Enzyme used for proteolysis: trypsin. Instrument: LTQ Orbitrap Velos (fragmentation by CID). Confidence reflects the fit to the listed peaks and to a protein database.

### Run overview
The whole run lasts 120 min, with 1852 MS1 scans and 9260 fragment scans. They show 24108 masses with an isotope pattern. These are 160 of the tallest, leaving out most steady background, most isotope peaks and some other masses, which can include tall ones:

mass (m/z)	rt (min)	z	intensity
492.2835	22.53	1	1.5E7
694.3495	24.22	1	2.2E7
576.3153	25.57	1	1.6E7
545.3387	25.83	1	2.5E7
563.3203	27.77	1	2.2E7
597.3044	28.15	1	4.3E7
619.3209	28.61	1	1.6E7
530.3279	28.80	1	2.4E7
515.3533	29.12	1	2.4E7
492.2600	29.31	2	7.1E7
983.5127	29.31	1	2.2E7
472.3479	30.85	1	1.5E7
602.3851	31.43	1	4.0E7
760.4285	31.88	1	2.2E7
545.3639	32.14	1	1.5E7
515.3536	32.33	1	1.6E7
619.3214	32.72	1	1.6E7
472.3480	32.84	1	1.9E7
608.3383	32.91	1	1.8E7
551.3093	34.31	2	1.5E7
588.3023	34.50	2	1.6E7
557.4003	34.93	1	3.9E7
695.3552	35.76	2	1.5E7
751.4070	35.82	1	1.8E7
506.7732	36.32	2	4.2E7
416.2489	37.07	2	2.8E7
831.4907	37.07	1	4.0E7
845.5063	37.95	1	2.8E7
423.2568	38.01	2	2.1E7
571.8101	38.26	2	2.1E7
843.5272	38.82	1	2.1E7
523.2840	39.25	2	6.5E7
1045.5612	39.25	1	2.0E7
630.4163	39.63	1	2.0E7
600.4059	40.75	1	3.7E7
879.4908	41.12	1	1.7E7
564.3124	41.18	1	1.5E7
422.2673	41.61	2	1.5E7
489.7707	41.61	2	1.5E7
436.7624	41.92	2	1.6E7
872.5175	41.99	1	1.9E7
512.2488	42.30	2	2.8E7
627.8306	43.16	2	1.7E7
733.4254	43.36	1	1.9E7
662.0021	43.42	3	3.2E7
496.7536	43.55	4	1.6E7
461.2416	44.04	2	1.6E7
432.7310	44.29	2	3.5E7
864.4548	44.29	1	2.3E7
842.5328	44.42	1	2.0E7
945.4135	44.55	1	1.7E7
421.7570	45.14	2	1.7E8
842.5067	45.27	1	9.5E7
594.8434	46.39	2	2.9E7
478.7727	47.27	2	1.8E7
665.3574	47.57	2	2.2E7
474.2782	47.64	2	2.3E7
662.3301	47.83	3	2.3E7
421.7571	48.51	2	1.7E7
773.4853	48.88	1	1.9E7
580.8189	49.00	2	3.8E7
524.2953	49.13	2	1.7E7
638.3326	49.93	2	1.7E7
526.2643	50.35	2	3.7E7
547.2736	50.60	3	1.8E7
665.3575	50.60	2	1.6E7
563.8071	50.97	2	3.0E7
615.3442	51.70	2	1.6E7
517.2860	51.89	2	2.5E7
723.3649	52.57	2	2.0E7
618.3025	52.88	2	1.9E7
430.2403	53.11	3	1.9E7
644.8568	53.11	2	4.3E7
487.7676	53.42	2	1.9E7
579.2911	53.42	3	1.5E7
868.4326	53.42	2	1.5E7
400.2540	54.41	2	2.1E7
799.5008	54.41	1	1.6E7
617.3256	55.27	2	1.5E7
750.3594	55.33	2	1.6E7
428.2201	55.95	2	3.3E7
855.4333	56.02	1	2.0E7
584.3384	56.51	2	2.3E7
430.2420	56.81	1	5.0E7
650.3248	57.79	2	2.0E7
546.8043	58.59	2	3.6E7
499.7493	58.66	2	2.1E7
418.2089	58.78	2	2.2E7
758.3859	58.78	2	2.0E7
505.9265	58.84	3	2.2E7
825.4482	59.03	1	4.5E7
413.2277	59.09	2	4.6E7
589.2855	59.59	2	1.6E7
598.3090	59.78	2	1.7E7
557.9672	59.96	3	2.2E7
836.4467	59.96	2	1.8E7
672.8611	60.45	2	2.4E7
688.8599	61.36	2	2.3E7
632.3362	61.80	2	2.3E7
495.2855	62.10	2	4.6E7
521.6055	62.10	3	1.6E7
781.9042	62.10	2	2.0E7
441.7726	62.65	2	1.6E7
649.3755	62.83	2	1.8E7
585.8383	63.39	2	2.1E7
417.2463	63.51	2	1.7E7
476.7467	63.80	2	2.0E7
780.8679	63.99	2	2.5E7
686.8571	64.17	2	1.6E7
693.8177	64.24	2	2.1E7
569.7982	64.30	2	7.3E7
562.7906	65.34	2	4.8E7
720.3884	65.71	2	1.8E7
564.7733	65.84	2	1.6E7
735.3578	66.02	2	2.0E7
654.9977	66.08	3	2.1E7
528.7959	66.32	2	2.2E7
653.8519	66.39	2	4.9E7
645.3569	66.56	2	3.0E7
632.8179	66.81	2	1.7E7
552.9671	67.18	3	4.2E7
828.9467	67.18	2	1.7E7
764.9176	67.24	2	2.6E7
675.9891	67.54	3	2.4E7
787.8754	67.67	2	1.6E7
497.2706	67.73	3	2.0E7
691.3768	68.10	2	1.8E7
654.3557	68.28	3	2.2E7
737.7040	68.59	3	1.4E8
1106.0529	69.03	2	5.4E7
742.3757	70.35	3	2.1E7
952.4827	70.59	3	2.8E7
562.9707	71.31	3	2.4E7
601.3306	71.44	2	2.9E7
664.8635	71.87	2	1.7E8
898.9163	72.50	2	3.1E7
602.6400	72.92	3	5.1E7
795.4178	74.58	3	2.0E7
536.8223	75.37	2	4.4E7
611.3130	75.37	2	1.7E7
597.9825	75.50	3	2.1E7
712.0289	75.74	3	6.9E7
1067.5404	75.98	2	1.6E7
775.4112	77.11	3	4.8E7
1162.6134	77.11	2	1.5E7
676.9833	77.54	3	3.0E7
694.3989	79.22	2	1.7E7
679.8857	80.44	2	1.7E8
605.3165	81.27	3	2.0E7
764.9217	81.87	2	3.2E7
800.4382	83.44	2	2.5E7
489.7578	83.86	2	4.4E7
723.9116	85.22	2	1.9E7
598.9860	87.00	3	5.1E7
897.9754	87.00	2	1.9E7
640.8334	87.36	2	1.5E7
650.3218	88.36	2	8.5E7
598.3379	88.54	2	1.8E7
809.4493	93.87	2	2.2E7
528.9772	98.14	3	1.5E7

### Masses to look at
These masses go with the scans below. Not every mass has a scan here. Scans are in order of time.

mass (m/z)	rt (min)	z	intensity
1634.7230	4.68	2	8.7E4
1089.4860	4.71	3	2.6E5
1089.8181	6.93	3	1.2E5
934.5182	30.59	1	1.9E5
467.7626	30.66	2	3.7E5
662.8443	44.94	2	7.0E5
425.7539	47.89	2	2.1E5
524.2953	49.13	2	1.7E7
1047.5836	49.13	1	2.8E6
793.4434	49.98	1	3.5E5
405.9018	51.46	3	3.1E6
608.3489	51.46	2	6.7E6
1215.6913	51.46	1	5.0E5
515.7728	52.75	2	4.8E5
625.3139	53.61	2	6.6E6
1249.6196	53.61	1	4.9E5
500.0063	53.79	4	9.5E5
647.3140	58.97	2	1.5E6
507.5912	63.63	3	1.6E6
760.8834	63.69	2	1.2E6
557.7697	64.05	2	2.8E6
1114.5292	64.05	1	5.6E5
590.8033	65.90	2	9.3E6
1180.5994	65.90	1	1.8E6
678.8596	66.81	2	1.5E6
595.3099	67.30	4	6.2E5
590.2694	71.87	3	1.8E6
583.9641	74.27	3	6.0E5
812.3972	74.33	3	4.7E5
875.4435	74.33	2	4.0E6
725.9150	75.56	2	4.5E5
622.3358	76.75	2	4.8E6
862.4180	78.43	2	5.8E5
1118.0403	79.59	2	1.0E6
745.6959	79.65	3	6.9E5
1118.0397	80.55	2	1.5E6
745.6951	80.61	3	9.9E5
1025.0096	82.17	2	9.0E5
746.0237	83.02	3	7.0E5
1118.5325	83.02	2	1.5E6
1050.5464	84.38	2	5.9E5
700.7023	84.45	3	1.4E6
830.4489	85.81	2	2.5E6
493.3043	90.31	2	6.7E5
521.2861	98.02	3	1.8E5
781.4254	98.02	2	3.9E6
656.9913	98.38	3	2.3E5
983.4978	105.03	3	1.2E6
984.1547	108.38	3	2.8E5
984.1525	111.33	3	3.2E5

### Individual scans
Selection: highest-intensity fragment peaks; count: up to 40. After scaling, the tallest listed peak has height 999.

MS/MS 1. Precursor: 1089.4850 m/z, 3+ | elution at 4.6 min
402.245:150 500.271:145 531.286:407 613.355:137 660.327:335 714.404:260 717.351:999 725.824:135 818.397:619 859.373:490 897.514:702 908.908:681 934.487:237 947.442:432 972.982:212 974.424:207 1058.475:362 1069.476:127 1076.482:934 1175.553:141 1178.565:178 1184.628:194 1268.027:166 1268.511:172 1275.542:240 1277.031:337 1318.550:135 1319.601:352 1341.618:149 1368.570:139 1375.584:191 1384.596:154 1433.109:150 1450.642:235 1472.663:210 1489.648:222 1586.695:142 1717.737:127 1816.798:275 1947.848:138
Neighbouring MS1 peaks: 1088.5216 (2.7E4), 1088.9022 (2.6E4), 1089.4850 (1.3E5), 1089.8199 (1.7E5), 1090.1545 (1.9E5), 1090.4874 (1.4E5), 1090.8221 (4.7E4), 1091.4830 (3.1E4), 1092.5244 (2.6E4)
Annotated peaks: 402.245 y3 | 531.286 y4 | 660.327 y5 | 717.351 y6 | 818.397 y7 | 947.442 y8 | 1076.482 y9 | 1175.553 y10 | 1319.601 y12 | 1450.642 y13 | 725.824 y13(2+) | 1277.031 y22(2+) | 500.271 b5 | 613.355 b6 | 714.404 b7 | 934.487 b9 | 1178.565 b11 | 1341.618 b12 | 1472.663 b13 | 1586.695 b14 | 1717.737 b15 | 1816.798 b16 | 1947.848 b17 | 1058.475 y9-H2O | 1268.027 y22-H2O(2+) | 1268.511 y22-NH3(2+) | 1318.550 y23-H2O(2+) | 1375.584 y24-NH3(2+)
Match: TLEGVLTGYDEYMNMVMGSVEETGEELNR
Est. probability: 99%

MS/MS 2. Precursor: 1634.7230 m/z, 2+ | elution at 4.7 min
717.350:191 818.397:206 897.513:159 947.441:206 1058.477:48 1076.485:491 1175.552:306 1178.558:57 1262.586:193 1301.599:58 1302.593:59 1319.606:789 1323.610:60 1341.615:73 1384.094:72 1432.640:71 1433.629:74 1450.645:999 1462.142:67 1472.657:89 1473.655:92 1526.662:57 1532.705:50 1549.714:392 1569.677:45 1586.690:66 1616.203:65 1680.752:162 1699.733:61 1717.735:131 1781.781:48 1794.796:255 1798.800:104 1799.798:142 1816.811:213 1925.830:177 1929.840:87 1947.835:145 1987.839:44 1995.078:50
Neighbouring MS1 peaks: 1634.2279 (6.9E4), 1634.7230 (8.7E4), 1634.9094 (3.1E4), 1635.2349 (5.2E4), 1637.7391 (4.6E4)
Annotated peaks: 717.350 y6 | 818.397 y7 | 947.441 y8 | 1076.485 y9 | 1175.552 y10 | 1262.586 y11 | 1319.606 y12 | 1450.645 y13 | 1549.714 y14 | 1680.752 y15 | 1794.796 y16 | 1925.830 y17 | 1384.094 y24(2+) | 1433.629 y25(2+) | 1462.142 y26(2+) | 1526.662 y27(2+) | 1178.558 b11 | 1341.615 b12 | 1472.657 b13 | 1586.690 b14 | 1717.735 b15 | 1816.811 b16 | 1947.835 b17 | 1058.477 y9-H2O | 1301.599 y12-H2O | 1432.640 y13-H2O | 1323.610 b12-H2O | 1569.677 b14-NH3 | 1699.733 b15-H2O | 1798.800 b16-H2O | 1799.798 b16-NH3 | 1929.840 b17-H2O | 1987.839 b18-NH3 | 1302.593 y12-H2O 13C | 1473.655 b13 13C
Match: TLEGVLTGYDEYMNMVMGSVEETGEELNR as its M+2 isotope
Est. probability: 99%

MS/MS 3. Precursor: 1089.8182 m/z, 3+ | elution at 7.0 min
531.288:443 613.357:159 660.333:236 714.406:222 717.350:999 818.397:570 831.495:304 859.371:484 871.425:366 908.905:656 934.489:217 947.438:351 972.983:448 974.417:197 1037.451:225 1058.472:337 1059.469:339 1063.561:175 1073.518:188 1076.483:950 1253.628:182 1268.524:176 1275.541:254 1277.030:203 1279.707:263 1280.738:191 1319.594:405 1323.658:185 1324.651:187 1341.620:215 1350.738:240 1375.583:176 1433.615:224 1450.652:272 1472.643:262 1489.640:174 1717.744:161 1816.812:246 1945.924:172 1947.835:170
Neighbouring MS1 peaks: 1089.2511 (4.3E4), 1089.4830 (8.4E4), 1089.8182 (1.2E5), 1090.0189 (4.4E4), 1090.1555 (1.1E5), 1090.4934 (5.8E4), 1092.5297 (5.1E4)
Annotated peaks: 531.288 y4 | 660.333 y5 | 717.350 y6 | 818.397 y7 | 947.438 y8 | 1076.483 y9 | 1319.594 y12 | 1450.652 y13 | 1277.030 y22(2+) | 1433.615 y25(2+) | 613.357 b6 | 714.406 b7 | 934.489 b9 | 1341.620 b12 | 1472.643 b13 | 1717.744 b15 | 1816.812 b16 | 1947.835 b17 | 1058.472 y9-H2O | 1059.469 y9-NH3 | 1268.524 y22-NH3(2+) | 1375.583 y24-NH3(2+)
Match: TLEGVLTGYDEYMNMVMGSVEETGEELNR as its M+1 isotope
Est. probability: 99%

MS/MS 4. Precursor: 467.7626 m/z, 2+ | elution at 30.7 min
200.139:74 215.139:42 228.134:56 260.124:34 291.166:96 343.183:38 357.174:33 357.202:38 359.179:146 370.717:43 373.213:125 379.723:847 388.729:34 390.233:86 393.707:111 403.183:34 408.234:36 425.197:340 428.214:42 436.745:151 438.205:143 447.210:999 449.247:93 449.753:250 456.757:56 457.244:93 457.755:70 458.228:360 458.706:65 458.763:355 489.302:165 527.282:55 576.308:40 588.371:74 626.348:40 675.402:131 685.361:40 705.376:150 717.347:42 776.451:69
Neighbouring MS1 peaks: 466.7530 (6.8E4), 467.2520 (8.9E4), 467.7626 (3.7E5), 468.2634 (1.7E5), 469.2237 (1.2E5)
Annotated peaks: 291.166 y3 | 390.233 y4 | 489.302 y5 | 588.371 y6 | 675.402 y7 | 776.451 y8 | 388.729 y8(2+) | 260.124 b3 | 379.723 y8-H2O(2+) | 408.234 y9-H2O(2+) | 428.214 b5-H2O | 527.282 b6-H2O | 626.348 b7-H2O | 458.763 p-H2O(2+)
Match: TGTSVVVGSK
Est. probability: 99%

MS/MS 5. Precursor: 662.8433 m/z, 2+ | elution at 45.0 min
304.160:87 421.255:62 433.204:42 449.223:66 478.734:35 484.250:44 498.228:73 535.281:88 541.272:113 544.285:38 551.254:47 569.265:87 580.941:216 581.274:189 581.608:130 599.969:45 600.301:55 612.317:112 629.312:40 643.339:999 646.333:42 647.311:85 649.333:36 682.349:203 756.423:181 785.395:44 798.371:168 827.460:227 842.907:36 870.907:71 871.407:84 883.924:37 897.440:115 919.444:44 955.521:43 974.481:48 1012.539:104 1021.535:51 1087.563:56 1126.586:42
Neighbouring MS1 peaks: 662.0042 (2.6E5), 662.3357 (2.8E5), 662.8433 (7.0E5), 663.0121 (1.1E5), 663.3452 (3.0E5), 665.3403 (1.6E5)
Annotated peaks: 304.160 y2 | 433.204 y3 | 643.339 y5 | 756.423 y6 | 827.460 y7 | 955.521 y8 | 1012.539 y9 | 1126.586 y10 | 612.317 y11(2+) | 498.228 b5 | 569.265 b6 | 682.349 b7 | 1021.535 b10 | 551.254 b6-H2O | 541.272 a6
Match: TPNGQAIPIEER
Est. probability: 99%

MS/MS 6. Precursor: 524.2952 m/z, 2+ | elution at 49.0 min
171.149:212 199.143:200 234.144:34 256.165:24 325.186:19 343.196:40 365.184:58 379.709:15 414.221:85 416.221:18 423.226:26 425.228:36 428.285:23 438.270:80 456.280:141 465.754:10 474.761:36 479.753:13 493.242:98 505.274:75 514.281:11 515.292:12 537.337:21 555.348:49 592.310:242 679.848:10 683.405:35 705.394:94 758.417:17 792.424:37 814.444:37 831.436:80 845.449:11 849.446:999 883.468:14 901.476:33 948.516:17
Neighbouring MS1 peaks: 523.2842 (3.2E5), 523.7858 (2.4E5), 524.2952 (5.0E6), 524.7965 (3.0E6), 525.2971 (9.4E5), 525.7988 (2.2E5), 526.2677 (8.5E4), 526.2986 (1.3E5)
Annotated peaks: 234.144 y2 | 365.184 y3 | 493.242 y4 | 592.310 y5 | 705.394 y6 | 792.424 y7 | 849.446 y8 | 425.228 y8(2+) | 948.516 y9 | 474.761 y9(2+) | 199.143 b2 | 256.165 b3 | 343.196 b4 | 456.280 b5 | 555.348 b6 | 683.405 b7 | 814.444 b8 | 901.476 b9 | 831.436 y8-H2O | 416.221 y8-H2O(2+) | 465.754 y9-H2O(2+) | 325.186 b4-H2O | 438.270 b5-H2O | 537.337 b6-H2O | 883.468 b9-H2O | 171.149 a2 | 428.285 a5 | 515.292 p-H2O(2+)
Match: VVGSIVQMSK
Est. probability: 99%

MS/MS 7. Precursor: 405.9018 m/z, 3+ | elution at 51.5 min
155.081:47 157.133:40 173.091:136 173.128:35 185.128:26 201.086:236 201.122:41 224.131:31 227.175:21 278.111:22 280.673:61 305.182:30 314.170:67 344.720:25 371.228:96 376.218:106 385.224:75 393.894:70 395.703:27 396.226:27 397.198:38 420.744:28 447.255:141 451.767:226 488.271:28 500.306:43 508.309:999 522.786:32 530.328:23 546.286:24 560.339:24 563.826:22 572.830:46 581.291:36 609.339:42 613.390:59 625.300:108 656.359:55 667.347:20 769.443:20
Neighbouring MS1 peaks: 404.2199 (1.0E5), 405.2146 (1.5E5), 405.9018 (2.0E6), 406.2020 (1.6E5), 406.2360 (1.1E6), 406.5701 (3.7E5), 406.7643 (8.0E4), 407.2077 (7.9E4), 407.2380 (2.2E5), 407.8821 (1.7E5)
Annotated peaks: 305.182 y3 | 376.218 y4 | 447.255 y5 | 224.131 y5(2+) | 560.339 y6 | 280.673 y6(2+) | 344.720 y7(2+) | 451.767 y9(2+) | 508.309 y10(2+) | 572.830 y11(2+) | 201.086 b2 | 314.170 b3 | 656.359 b6 | 769.443 b7 | 385.224 b7(2+) | 420.744 b8(2+) | 201.122 y2-NH3 | 563.826 y11-H2O(2+) | 173.091 a2 | 157.133 int. IA-CO | 185.128 int. IA
Match: AELVDKIAASAK
Est. probability: 99%

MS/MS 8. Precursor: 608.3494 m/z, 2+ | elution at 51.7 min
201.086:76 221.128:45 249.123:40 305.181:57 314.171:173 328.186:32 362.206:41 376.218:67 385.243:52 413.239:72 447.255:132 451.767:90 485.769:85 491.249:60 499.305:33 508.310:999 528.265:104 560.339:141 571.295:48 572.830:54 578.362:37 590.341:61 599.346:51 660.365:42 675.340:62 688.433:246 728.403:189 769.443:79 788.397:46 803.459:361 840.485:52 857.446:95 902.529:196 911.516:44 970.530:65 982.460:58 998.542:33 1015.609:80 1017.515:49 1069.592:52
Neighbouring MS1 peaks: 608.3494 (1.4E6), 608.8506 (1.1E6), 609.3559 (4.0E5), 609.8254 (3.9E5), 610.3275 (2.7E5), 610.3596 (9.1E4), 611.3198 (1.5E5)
Same neutral mass as scan 7, in a different charge state and at about the same time. Shared peaks include scan 7's b7, y3, y4, y5, y6, y9(2+), y10(2+) and y11(2+).
Annotated peaks: 305.181 y3 | 376.218 y4 | 447.255 y5 | 560.339 y6 | 688.433 y7 | 803.459 y8 | 902.529 y9 | 451.767 y9(2+) | 1015.609 y10 | 508.310 y10(2+) | 572.830 y11(2+) | 201.086 b2 | 314.171 b3 | 413.239 b4 | 528.265 b5 | 769.443 b7 | 840.485 b8 | 911.516 b9 | 998.542 b10 | 1069.592 b11 | 499.305 y10-H2O(2+) | 385.243 a4 | 599.346 p-H2O(2+) | 328.186 int. LVD
Match: AELVDKIAASAK
Est. probability: 99%

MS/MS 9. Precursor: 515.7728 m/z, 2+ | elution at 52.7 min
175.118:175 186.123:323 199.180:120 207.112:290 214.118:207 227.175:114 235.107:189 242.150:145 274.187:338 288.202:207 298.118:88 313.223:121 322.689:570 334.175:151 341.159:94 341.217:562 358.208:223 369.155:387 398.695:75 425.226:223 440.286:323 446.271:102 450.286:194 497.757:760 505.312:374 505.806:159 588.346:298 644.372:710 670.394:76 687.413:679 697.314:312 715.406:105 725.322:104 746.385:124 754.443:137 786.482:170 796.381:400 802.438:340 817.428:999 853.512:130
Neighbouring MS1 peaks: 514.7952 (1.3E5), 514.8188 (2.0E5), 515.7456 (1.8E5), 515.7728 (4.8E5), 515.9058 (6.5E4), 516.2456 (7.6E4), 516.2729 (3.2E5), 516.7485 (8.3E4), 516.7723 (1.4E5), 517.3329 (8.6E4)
Annotated peaks: 746.385 y6 | 817.428 y7 | 214.118 b2 | 186.123 a2
Match: NVADEIIEK
Est. probability: 40%
Runners-up: EWAPTGTLR, probability 25%

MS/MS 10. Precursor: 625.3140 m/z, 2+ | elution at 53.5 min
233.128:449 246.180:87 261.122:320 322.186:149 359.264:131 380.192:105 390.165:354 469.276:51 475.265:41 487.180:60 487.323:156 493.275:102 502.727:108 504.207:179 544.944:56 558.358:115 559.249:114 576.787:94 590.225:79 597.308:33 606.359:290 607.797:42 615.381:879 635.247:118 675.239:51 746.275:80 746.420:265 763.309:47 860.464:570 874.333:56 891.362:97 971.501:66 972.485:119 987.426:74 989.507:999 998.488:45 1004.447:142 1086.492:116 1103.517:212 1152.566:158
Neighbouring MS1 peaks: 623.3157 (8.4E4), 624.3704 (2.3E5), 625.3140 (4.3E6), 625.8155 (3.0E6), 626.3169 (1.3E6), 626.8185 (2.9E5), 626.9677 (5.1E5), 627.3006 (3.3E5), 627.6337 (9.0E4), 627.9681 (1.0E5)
Annotated peaks: 246.180 y2 | 359.264 y3 | 487.323 y4 | 558.358 y5 | 615.381 y6 | 746.420 y7 | 860.464 y8 | 989.507 y9 | 1152.566 y10 | 576.787 y10(2+) | 261.122 b2 | 390.165 b3 | 504.207 b4 | 635.247 b5 | 763.309 b7 | 891.362 b8 | 1004.447 b9 | 1103.517 b10 | 971.501 y9-H2O | 972.485 y9-NH3 | 487.180 b4-NH3 | 675.239 b6-NH3 | 746.275 b7-NH3 | 874.333 b8-NH3 | 987.426 b9-NH3 | 1086.492 b10-NH3 | 233.128 a2
Match: PYENMGAQLVK
Est. probability: 99%

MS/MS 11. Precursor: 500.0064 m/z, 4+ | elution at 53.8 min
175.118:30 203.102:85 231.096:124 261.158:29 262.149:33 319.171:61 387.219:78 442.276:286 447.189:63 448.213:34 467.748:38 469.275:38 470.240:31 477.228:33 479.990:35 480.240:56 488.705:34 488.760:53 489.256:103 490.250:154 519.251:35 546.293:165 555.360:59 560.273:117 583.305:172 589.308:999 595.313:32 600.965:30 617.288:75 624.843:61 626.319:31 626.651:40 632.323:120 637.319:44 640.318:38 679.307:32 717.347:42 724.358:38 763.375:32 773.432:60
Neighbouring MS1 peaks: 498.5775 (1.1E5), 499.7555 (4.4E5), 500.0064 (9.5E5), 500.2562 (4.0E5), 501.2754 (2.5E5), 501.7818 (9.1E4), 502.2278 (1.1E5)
Annotated peaks: no ion series assigned
Match: unknown

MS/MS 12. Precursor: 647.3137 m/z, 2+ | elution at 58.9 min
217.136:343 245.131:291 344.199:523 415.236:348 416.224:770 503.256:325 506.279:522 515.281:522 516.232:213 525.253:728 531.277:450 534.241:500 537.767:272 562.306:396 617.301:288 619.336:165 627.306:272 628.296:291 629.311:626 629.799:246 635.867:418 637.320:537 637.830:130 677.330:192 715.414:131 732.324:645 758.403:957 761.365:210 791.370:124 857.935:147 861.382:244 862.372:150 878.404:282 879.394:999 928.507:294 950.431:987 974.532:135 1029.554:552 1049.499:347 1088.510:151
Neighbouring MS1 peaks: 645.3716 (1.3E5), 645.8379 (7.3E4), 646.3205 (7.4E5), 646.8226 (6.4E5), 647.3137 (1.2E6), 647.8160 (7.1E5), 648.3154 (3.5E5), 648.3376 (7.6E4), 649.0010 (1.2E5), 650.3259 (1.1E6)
Annotated peaks: 416.224 y4 | 503.256 y5 | 617.301 y6 | 732.324 y7 | 879.394 y8 | 950.431 y9 | 1049.499 y10 | 525.253 y10(2+) | 245.131 b2 | 344.199 b3 | 415.236 b4 | 562.306 b5 | 677.330 b6 | 791.370 b7 | 878.404 b8 | 862.372 y8-NH3 | 861.382 b8-NH3 | 217.136 a2
Match: MLVAFDNSPSGR
Est. probability: 99%

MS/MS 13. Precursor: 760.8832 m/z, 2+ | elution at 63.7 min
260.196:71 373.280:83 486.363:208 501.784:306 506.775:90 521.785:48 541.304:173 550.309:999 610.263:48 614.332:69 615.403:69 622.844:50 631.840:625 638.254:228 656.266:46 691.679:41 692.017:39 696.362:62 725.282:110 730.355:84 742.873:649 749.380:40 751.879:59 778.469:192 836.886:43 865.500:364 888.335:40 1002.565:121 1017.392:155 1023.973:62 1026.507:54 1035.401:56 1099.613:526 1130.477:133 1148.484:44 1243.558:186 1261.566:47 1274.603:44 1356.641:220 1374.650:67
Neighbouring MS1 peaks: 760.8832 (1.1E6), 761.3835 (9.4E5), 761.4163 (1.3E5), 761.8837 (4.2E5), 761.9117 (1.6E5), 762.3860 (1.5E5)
Annotated peaks: 260.196 y2 | 373.280 y3 | 486.363 y4 | 615.403 y5 | 778.469 y6 | 865.500 y7 | 1002.565 y8 | 501.784 y8(2+) | 1099.613 y9 | 550.309 y9(2+) | 631.840 y10(2+) | 696.362 y11(2+) | 656.266 b5 | 1035.401 b8 | 1148.484 b9 | 1261.566 b10 | 1374.650 b11 | 541.304 y9-H2O(2+) | 638.254 b5-H2O | 725.282 b6-H2O | 1017.392 b8-H2O | 1130.477 b9-H2O | 1243.558 b10-H2O | 1356.641 b11-H2O | 751.879 p-H2O(2+)
Match: EEYPHSYQ[Deamidated]ILLK
Est. probability: 99%

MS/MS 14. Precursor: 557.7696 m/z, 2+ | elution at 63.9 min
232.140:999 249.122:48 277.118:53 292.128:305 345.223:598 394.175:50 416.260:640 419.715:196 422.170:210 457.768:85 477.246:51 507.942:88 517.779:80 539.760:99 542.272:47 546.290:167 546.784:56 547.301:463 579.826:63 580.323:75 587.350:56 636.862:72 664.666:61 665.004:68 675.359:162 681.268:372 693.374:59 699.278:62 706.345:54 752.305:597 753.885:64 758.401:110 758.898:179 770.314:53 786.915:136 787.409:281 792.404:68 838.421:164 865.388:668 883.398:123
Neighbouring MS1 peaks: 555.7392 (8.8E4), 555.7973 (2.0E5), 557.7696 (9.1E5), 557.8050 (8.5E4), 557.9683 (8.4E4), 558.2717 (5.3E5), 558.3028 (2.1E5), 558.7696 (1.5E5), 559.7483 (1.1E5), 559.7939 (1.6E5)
Annotated peaks: 232.140 y2 | 345.223 y3 | 416.260 y4 | 547.301 y5 | 675.359 y6 | 838.421 y7 | 419.715 y7(2+) | 277.118 b2 | 699.278 b5 | 770.314 b6 | 883.398 b7 | 422.170 b3-H2O | 681.268 b5-H2O | 752.305 b6-H2O | 865.388 b7-H2O | 249.122 a2 | 292.128 int. YQ
Match: EFYQMALGR
Est. probability: 99%

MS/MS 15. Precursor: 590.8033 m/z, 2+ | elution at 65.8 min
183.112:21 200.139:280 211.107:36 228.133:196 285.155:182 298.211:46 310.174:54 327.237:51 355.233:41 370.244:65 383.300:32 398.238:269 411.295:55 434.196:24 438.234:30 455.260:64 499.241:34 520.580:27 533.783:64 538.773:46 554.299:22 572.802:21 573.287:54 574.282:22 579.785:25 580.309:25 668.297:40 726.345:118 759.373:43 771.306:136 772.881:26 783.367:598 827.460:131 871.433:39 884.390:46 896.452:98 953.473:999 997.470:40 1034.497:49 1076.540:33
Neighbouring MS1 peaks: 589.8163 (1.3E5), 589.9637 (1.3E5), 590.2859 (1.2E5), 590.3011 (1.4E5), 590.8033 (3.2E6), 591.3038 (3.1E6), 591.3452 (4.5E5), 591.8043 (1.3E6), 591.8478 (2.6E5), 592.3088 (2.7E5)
Annotated peaks: 310.174 y2 | 554.299 y4 | 726.345 y6 | 783.367 y7 | 896.452 y8 | 953.473 y9 | 533.783 y10(2+) | 228.133 b2 | 285.155 b3 | 398.238 b4 | 455.260 b5 | 871.433 b9 | 1034.497 b10 | 211.107 b2-NH3 | 438.234 b5-NH3 | 200.139 a2 | 370.244 a4
Match: NIGLGGDMLYK
Est. probability: 99%

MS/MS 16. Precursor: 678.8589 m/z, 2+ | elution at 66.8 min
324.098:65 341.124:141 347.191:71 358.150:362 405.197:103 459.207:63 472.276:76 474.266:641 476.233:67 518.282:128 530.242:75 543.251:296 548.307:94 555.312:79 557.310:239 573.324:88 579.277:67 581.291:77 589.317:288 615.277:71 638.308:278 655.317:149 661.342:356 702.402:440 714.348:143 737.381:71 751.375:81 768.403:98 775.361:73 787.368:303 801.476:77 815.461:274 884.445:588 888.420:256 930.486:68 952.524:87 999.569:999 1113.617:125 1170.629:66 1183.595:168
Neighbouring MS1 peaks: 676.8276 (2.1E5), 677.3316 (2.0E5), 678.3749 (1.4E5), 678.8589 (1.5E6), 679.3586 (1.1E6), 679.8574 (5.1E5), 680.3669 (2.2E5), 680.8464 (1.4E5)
Annotated peaks: 405.197 y3 | 518.282 y4 | 589.317 y5 | 702.402 y6 | 801.476 y7 | 999.569 y9 | 1113.617 y10 | 557.310 y10(2+) | 1170.629 y11 | 358.150 b3 | 655.317 b6 | 768.403 b7 | 952.524 b9 | 548.307 y10-H2O(2+) | 341.124 b3-NH3 | 751.375 b7-NH3
Match: WGNPTVIALEEK
Est. probability: 99%

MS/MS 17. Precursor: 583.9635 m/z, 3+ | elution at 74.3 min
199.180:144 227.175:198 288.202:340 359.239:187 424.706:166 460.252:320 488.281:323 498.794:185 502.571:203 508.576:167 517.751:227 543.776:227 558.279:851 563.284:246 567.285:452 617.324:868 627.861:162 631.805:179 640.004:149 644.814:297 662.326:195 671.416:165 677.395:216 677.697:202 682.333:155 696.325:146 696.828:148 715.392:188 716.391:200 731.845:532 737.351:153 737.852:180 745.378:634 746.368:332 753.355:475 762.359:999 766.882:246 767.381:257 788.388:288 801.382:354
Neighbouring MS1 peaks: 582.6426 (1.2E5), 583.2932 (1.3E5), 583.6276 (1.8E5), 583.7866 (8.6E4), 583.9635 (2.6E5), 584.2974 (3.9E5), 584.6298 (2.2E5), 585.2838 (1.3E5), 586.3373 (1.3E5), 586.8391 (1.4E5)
Annotated peaks: 288.202 y2 | 359.239 y3 | 488.281 y4 | 617.324 y5 | 716.391 y6 | 762.359 y14(2+) | 508.576 y14(3+) | 227.175 b2 | 753.355 b8-NH3 | 199.180 a2
Match: ILPNTAGCYTVEEALR
Est. probability: 90%

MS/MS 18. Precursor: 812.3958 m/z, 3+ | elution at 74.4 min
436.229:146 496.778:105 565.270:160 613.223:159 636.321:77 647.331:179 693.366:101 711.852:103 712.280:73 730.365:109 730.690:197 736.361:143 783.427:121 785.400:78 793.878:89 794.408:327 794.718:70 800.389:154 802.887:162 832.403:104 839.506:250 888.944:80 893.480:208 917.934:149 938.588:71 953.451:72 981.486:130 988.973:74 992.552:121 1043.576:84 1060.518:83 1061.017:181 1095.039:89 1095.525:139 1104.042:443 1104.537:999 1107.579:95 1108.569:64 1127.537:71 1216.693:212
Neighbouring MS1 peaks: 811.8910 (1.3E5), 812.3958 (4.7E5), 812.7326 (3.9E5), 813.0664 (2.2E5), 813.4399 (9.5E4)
Annotated peaks: 832.403 y13(2+) | 888.944 y14(2+) | 981.486 y16(2+) | 1060.518 y18(2+) | 1104.042 y19(2+) | 736.361 y19(3+) | 565.270 y4-NH3 | 1095.039 y19-H2O(2+) | 1095.525 y19-NH3(2+) | 1061.017 y18(2+) 13C | 1104.537 y19(2+) 13C
Match: VQ[Deamidated]SGTGQIQ[Deamidated]VNDRPLEEYFPR
Est. probability: 40%
Runners-up: VQ[Deamidated]SGTGQIQVN[Deamidated]DRPLEEYFPR, probability 20%

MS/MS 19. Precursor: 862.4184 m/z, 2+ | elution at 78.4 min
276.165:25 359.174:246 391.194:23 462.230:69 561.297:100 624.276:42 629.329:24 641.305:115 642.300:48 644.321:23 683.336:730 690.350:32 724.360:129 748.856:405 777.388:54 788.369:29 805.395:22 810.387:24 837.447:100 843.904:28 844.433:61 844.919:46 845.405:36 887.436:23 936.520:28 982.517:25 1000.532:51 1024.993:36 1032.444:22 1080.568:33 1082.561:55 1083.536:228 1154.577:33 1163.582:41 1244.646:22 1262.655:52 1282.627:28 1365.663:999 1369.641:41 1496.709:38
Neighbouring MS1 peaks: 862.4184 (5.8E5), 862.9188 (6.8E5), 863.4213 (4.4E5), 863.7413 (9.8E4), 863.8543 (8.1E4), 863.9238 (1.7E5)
Annotated peaks: 629.329 y5 | 1082.561 y9 | 642.300 b6 | 624.276 b6-H2O
Match: DLMPNAPQLDTFYAK
Est. probability: 45%

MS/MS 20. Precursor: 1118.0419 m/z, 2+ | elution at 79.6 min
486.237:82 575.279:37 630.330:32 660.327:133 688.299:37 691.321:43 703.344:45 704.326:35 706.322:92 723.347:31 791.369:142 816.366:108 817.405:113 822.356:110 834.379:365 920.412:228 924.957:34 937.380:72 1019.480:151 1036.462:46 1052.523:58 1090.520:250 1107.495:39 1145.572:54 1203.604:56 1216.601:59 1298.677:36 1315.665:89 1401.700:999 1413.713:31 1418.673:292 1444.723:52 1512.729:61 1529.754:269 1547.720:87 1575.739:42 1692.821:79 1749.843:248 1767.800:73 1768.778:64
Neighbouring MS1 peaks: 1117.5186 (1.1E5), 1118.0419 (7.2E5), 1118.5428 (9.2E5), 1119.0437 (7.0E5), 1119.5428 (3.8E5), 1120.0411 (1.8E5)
Annotated peaks: 660.327 y6 | 791.369 y7 | 920.412 y8 | 1019.480 y9 | 1090.520 y10 | 1203.604 y11 | 1401.700 y13 | 1529.754 y14 | 1692.821 y15 | 1749.843 y16 | 924.957 y17(2+) | 1052.523 y20(2+) | 486.237 b5 | 706.322 b7 | 834.379 b8 | 1145.572 b11 | 1216.601 b12 | 1315.665 b13 | 1444.723 b14 | 1575.739 b15 | 1512.729 y14-NH3 | 816.366 b8-H2O | 575.279 int. PSAVGY
Match: MPSAVGYQPTLAVEMGGLQ[Deamidated]ER
Est. probability: 90%

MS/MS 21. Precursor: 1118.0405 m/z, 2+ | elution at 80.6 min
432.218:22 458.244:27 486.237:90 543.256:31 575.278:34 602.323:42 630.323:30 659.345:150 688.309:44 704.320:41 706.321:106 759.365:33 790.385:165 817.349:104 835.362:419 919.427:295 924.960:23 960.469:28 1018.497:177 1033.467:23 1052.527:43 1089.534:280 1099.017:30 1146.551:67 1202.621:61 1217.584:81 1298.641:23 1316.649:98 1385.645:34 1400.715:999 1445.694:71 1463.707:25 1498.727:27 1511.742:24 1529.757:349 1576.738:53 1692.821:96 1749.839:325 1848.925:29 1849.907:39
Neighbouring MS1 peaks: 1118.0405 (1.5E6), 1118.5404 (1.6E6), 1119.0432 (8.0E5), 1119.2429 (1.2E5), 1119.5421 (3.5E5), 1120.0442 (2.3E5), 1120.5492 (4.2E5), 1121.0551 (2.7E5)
Same precursor as scan 20. A modification may sit on another residue here, which would move the fragments between the two sites. Recurring here: that scan's b5, b7, y14, y15, y16, y17(2+) and y20(2+).
Annotated peaks: 432.218 y3 | 602.323 y5 | 659.345 y6 | 790.385 y7 | 919.427 y8 | 1018.497 y9 | 1089.534 y10 | 1202.621 y11 | 1400.715 y13 | 1529.757 y14 | 1692.821 y15 | 1749.839 y16 | 1848.925 y17 | 924.960 y17(2+) | 960.469 y18(2+) | 1052.527 y20(2+) | 486.237 b5 | 543.256 b6 | 706.321 b7 | 835.362 b8 | 1033.467 b10 | 1146.551 b11 | 1217.584 b12 | 1316.649 b13 | 1445.694 b14 | 1576.738 b15 | 1511.742 y14-H2O | 688.309 b7-H2O | 817.349 b8-H2O | 1298.641 b13-H2O | 458.244 a5 | 575.278 int. PSAVGY
Match: MPSAVGYQ[Deamidated]PTLAVEMGGLQER
Est. probability: 99%

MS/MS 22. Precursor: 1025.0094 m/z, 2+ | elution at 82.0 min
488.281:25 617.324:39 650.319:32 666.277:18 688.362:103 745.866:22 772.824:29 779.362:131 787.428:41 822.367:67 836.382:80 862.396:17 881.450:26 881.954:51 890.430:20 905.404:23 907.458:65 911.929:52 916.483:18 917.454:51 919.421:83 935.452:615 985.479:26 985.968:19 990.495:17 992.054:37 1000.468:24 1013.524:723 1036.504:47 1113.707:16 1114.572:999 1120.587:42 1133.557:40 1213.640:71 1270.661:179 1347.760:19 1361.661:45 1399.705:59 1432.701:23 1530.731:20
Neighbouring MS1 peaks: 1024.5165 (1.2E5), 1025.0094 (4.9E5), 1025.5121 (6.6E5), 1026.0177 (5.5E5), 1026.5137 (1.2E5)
Annotated peaks: 488.281 y4 | 617.324 y5 | 688.362 y6 | 787.428 y7 | 1013.524 y9 | 1114.572 y10 | 1213.640 y11 | 1270.661 y12 | 1399.705 y13 | 1530.731 y14 | 911.929 y16(2+) | 650.319 b5 | 779.362 b6 | 836.382 b7 | 935.452 b8 | 1036.504 b9 | 1133.557 b10 | 1361.661 b12 | 1432.701 b13 | 907.458 a8
Match: IIYEMEGVTPEVAEEALR
Est. probability: 99%

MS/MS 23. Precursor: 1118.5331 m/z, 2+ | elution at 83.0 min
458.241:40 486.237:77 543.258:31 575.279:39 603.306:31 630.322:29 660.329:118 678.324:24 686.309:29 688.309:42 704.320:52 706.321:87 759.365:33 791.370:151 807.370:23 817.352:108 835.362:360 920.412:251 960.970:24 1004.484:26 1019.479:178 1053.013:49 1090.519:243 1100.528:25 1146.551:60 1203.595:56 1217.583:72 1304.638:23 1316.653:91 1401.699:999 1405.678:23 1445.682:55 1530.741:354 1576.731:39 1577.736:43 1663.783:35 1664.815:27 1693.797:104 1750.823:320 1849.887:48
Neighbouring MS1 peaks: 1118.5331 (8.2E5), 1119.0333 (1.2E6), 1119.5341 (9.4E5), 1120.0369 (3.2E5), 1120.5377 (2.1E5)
Against scan 20, the neutral mass is about 0.98 Da heavier. Recurring here: that scan's b7, y6, y7, y8, y9, y10, y11 and y13. Shifted by that mass: scan 20's b8 to 835.362, b11 to 1146.551, b12 to 1217.583, b13 to 1316.653, b14 to 1445.682.
Annotated peaks: 603.306 y5 | 660.329 y6 | 791.370 y7 | 920.412 y8 | 1019.479 y9 | 1090.519 y10 | 1203.595 y11 | 1304.638 y12 | 1401.699 y13 | 1530.741 y14 | 1693.797 y15 | 1750.823 y16 | 1849.887 y17 | 960.970 y18(2+) | 1004.484 y19(2+) | 1053.013 y20(2+) | 486.237 b5 | 543.258 b6 | 706.321 b7 | 835.362 b8 | 1146.551 b11 | 1217.583 b12 | 1316.653 b13 | 1445.682 b14 | 1576.731 b15 | 688.309 b7-H2O | 817.352 b8-H2O | 458.241 a5 | 678.324 a7 | 807.370 a8 | 575.279 int. PSAVGY | 1577.736 b15 13C
Match: MPSAVGYQ[Deamidated]PTLAVEMGGLQ[Deamidated]ER
Est. probability: 99%

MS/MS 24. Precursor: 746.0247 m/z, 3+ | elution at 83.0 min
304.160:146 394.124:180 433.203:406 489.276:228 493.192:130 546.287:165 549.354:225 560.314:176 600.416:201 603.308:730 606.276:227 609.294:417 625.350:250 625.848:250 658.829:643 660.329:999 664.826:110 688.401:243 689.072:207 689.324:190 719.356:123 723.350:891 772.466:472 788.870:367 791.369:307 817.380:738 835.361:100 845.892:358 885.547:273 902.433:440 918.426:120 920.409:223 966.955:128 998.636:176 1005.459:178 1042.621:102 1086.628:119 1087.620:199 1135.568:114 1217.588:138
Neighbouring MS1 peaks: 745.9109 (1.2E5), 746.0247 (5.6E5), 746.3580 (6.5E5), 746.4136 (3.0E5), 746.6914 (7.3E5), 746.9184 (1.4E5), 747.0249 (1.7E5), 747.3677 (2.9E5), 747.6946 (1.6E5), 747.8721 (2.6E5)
The same neutral mass as scan 23, at another charge and at about the same time. The peaks in common include scan 23's b8, b12, y5, y6, y7 and y8.
Annotated peaks: 304.160 y2 | 433.203 y3 | 546.287 y4 | 603.308 y5 | 660.329 y6 | 791.369 y7 | 920.409 y8 | 835.361 b8 | 1217.588 b12
Match: MPSAVGYQ[Deamidated]PTLAVEMGGLQ[Deamidated]ER
Est. probability: 80%

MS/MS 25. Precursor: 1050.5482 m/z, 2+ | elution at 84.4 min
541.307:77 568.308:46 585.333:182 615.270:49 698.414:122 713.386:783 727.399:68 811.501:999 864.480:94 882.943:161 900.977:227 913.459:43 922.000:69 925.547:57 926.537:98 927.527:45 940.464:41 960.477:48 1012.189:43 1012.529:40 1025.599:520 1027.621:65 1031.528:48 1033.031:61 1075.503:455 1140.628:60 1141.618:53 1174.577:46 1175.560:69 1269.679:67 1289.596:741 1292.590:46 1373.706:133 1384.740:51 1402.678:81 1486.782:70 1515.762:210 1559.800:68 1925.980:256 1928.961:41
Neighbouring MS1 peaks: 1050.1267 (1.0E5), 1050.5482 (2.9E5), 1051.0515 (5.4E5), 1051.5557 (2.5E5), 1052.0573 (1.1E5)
Annotated peaks: 585.333 y5 | 698.414 y6 | 811.501 y7 | 926.537 y8 | 1025.599 y9 | 1140.628 y10 | 1269.679 y11 | 713.386 y12(2+) | 900.977 y15(2+) | 960.477 b8 | 1075.503 b9 | 1174.577 b10 | 1289.596 b11 | 1402.678 b12 | 1515.762 b13 | 1925.980 b17 | 568.308 y5-NH3
Match: AVELFDREDVDILPVVDR
Est. probability: 99%

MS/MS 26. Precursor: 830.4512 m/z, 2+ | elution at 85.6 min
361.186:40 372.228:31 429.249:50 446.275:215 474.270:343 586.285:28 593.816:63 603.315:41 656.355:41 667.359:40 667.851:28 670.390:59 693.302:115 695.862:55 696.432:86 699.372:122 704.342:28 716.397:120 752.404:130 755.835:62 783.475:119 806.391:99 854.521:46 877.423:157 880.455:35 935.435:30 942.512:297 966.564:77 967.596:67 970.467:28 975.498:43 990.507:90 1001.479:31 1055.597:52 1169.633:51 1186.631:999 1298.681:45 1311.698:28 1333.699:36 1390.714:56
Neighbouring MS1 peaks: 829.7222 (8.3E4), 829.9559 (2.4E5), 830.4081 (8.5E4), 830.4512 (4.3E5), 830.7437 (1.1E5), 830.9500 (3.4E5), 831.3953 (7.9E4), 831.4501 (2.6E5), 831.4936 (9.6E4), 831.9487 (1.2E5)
Annotated peaks: 693.302 y6 | 806.391 y7 | 877.423 y8 | 990.507 y9 | 1186.631 y11 | 593.816 y11(2+) | 1333.699 y12 | 1390.714 y13 | 695.862 y13(2+) | 752.404 y14(2+) | 474.270 b5 | 670.390 b7 | 783.475 b8 | 967.596 b10 | 446.275 a5
Match: GVLGFPVIAINDSQ[Deamidated]TK
Est. probability: 60%
Runners-up: GVLGFPVIAIN[Deamidated]DSQTK, probability 35%

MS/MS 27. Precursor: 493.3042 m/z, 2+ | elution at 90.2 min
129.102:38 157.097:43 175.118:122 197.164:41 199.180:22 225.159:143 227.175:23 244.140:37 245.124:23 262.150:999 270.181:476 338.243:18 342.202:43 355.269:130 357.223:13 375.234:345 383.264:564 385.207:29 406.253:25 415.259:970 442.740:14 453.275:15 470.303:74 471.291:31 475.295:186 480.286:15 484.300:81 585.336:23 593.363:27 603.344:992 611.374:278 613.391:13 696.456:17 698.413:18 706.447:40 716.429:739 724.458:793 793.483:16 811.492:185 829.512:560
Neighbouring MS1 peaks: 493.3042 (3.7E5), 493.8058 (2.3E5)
Annotated peaks: 175.118 y1 | 262.150 y2 | 375.234 y3 | 603.344 y5 | 716.429 y6 | 829.512 y7 | 415.259 y7(2+) | 157.097 b2 | 270.181 b3 | 383.264 b4 | 611.374 b6 | 724.458 b7 | 811.492 b8 | 244.140 y2-H2O | 245.124 y2-NH3 | 357.223 y3-H2O | 470.303 y4-H2O | 471.291 y4-NH3 | 585.336 y5-H2O | 698.413 y6-H2O | 406.253 y7-H2O(2+) | 593.363 b6-H2O | 706.447 b7-H2O | 793.483 b8-H2O | 129.102 a2 | 355.269 a4 | 484.300 p-H2O(2+) | 199.180 int. LL-CO | 227.175 int. LL | 342.202 int. LLD
Match: GVLLDLLSR
Est. probability: 99%

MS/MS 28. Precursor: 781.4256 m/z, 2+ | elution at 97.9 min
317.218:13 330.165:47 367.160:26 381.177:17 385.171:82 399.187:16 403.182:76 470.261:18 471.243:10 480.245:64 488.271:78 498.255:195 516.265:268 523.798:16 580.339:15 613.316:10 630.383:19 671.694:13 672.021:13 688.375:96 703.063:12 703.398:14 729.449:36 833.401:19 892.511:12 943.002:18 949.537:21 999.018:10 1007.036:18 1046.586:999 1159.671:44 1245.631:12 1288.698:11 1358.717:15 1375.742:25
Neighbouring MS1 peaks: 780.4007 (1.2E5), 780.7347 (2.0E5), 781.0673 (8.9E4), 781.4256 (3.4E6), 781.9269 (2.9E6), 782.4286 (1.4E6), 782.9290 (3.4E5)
Annotated peaks: 317.218 y3 | 630.383 y6 | 729.449 y7 | 892.511 y8 | 949.537 y9 | 1046.586 y10 | 523.798 y10(2+) | 1159.671 y11 | 580.339 y11(2+) | 1375.742 y13 | 688.375 y13(2+) | 403.182 b4 | 516.265 b5 | 613.316 b6 | 833.401 b8 | 1245.631 b12 | 1358.717 b13 | 385.171 b4-H2O | 498.255 b5-H2O | 488.271 a5 | 330.165 int. SEI
Match: SVSEIPGYVEALLGK
Est. probability: 99%

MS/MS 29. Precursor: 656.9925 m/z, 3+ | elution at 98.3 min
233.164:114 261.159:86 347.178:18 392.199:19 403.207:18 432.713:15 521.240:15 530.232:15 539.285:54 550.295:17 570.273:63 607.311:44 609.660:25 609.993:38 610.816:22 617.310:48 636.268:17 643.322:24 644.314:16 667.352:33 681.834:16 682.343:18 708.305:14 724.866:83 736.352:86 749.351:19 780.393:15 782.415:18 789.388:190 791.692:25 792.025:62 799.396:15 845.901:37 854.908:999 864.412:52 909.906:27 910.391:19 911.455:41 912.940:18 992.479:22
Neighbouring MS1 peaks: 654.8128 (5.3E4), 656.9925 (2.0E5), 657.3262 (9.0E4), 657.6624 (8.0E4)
Annotated peaks: 607.311 y5 | 736.352 y6 | 864.412 y7 | 432.713 y7(2+) | 610.816 y10(2+) | 667.352 y11(2+) | 724.866 y12(2+) | 789.388 y13(2+) | 854.908 y14(2+) | 570.273 y14(3+) | 911.455 y15(2+) | 261.159 b2 | 392.199 b3 | 521.240 b4 | 636.268 b5 | 749.351 b6 | 992.479 b8 | 617.310 b10(2+) | 681.834 b11(2+) | 845.901 y14-H2O(2+) | 233.164 a2
Match: FLMEDLKDIQESLMEK
Est. probability: 99%

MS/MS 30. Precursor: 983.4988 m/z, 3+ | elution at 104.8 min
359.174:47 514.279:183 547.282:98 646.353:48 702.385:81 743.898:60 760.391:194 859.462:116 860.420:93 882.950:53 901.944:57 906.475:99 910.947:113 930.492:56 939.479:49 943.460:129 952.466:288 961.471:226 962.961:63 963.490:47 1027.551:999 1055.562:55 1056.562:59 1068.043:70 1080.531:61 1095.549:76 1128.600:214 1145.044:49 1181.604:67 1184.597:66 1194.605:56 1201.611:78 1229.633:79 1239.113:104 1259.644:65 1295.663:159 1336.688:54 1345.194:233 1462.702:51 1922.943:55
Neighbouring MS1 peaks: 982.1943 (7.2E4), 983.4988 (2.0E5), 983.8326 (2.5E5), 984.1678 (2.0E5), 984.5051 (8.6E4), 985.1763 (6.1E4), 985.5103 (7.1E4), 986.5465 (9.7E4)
Annotated peaks: 547.282 y5 | 646.353 y6 | 760.391 y7 | 859.462 y8 | 930.492 y9 | 1027.551 y10 | 514.279 y10(2+) | 1128.600 y11 | 743.898 y14(2+) | 882.950 y16(2+) | 1068.043 y19(2+) | 1181.604 y21(2+) | 1239.113 y22(2+) | 1295.663 y23(2+) | 1345.194 y24(2+) | 359.174 b3 | 943.460 b8 | 1184.597 b10 | 1462.702 b12 | 860.420 b14(2+) | 910.947 b15(2+) | 961.471 b16(2+) | 1201.611 b21(2+) | 1336.688 y24-NH3(2+) | 901.944 b15-H2O(2+) | 952.466 b16-H2O(2+)
Match: MQVLDQVEQLFMKETTPAVNVGDTVR
Est. probability: 99%

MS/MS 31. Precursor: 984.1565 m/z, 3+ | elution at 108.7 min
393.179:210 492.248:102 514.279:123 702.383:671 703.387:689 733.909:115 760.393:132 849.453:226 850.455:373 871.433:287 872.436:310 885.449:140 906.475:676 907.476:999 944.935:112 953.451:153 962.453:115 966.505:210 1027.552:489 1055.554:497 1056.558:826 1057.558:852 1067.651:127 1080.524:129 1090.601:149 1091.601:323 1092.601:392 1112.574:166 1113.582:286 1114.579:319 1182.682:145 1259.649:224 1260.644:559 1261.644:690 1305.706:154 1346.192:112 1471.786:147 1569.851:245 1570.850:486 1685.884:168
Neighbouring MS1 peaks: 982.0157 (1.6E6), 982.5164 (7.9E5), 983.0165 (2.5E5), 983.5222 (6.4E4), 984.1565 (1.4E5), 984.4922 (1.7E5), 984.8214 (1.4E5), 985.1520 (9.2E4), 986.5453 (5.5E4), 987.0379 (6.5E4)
Annotated peaks: no ion series assigned
Match: unassigned

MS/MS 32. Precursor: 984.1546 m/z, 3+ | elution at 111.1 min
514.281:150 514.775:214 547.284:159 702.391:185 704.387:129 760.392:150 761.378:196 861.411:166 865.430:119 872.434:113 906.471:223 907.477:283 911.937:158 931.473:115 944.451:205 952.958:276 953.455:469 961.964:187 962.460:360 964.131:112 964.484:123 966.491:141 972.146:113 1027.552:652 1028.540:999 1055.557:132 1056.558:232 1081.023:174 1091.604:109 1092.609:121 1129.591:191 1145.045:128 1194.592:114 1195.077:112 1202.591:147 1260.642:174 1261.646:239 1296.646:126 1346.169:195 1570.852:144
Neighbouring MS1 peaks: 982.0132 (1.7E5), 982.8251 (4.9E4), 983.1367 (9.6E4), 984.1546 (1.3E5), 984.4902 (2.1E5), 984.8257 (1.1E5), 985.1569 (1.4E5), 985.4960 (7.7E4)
Annotated peaks: 547.284 y5 | 761.378 y7 | 931.473 y9 | 1028.540 y10 | 514.775 y10(2+) | 1129.591 y11 | 1296.646 y23(2+) | 1346.169 y24(2+) | 944.451 b8 | 961.964 b16(2+) | 1202.591 b21(2+) | 952.958 b16-H2O(2+) | 953.455 b16-NH3(2+) | 962.460 b16(2+) 13C
Match: MQVLDQ[Deamidated]VEQLFMKETTPAVN[Deamidated]VGDTVR
Est. probability: 40%
Runners-up: MQVLDQVEQ[Deamidated]LFMKETTPAVN[Deamidated]VGDTVR, probability 25%; MQVLDQ[Deamidated]VEQ[Deamidated]LFMKETTPAVNVGDTVR, probability 10%

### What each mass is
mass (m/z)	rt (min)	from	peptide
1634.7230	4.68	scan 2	TLEGVLTGYDEYMNMVMGSVEETGEELNR as its M+2 isotope
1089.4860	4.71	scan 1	TLEGVLTGYDEYMNMVMGSVEETGEELNR
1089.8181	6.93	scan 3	TLEGVLTGYDEYMNMVMGSVEETGEELNR as its M+1 isotope
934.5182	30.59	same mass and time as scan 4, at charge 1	TGTSVVVGSK
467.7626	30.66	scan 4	TGTSVVVGSK
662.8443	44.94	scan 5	TPNGQAIPIEER
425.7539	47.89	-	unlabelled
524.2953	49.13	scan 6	VVGSIVQMSK
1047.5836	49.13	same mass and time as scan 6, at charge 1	VVGSIVQMSK
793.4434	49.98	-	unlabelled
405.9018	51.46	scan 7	AELVDKIAASAK
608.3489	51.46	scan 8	AELVDKIAASAK
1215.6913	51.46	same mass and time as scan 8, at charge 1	AELVDKIAASAK
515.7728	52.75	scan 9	NVADEIIEK (only a guess)
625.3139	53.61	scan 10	PYENMGAQLVK
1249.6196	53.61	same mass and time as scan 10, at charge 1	PYENMGAQLVK
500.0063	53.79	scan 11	unlabelled
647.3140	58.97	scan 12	MLVAFDNSPSGR
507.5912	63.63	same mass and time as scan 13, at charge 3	EEYPHSYQ[Deamidated]ILLK
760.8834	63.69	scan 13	EEYPHSYQ[Deamidated]ILLK
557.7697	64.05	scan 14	EFYQMALGR
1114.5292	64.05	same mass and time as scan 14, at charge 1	EFYQMALGR
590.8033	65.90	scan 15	NIGLGGDMLYK
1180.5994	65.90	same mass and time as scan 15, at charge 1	NIGLGGDMLYK
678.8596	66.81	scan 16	WGNPTVIALEEK
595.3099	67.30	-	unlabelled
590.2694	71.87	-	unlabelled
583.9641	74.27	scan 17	ILPNTAGCYTVEEALR
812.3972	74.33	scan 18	VQ[Deamidated]SGTGQIQ[Deamidated]VNDRPLEEYFPR (only a guess)
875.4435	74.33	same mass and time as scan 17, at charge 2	ILPNTAGCYTVEEALR
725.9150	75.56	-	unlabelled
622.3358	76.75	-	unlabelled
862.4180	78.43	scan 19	DLMPNAPQLDTFYAK (only a guess)
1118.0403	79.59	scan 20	MPSAVGYQPTLAVEMGGLQ[Deamidated]ER
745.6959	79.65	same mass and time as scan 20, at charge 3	MPSAVGYQPTLAVEMGGLQ[Deamidated]ER
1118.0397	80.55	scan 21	MPSAVGYQ[Deamidated]PTLAVEMGGLQER
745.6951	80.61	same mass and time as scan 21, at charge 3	MPSAVGYQ[Deamidated]PTLAVEMGGLQER
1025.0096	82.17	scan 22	IIYEMEGVTPEVAEEALR
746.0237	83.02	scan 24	MPSAVGYQ[Deamidated]PTLAVEMGGLQ[Deamidated]ER (uncertain)
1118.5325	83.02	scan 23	MPSAVGYQ[Deamidated]PTLAVEMGGLQ[Deamidated]ER
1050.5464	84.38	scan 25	AVELFDREDVDILPVVDR
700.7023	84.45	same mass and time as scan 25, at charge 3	AVELFDREDVDILPVVDR
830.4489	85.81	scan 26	GVLGFPVIAINDSQ[Deamidated]TK (site uncertain)
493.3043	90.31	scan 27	GVLLDLLSR
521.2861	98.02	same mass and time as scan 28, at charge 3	SVSEIPGYVEALLGK
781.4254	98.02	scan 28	SVSEIPGYVEALLGK
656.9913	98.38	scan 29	FLMEDLKDIQESLMEK
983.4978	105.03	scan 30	MQVLDQVEQLFMKETTPAVNVGDTVR
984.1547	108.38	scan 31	unlabelled
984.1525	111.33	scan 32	MQVLDQ[Deamidated]VEQLFMKETTPAVN[Deamidated]VGDTVR (only a guess)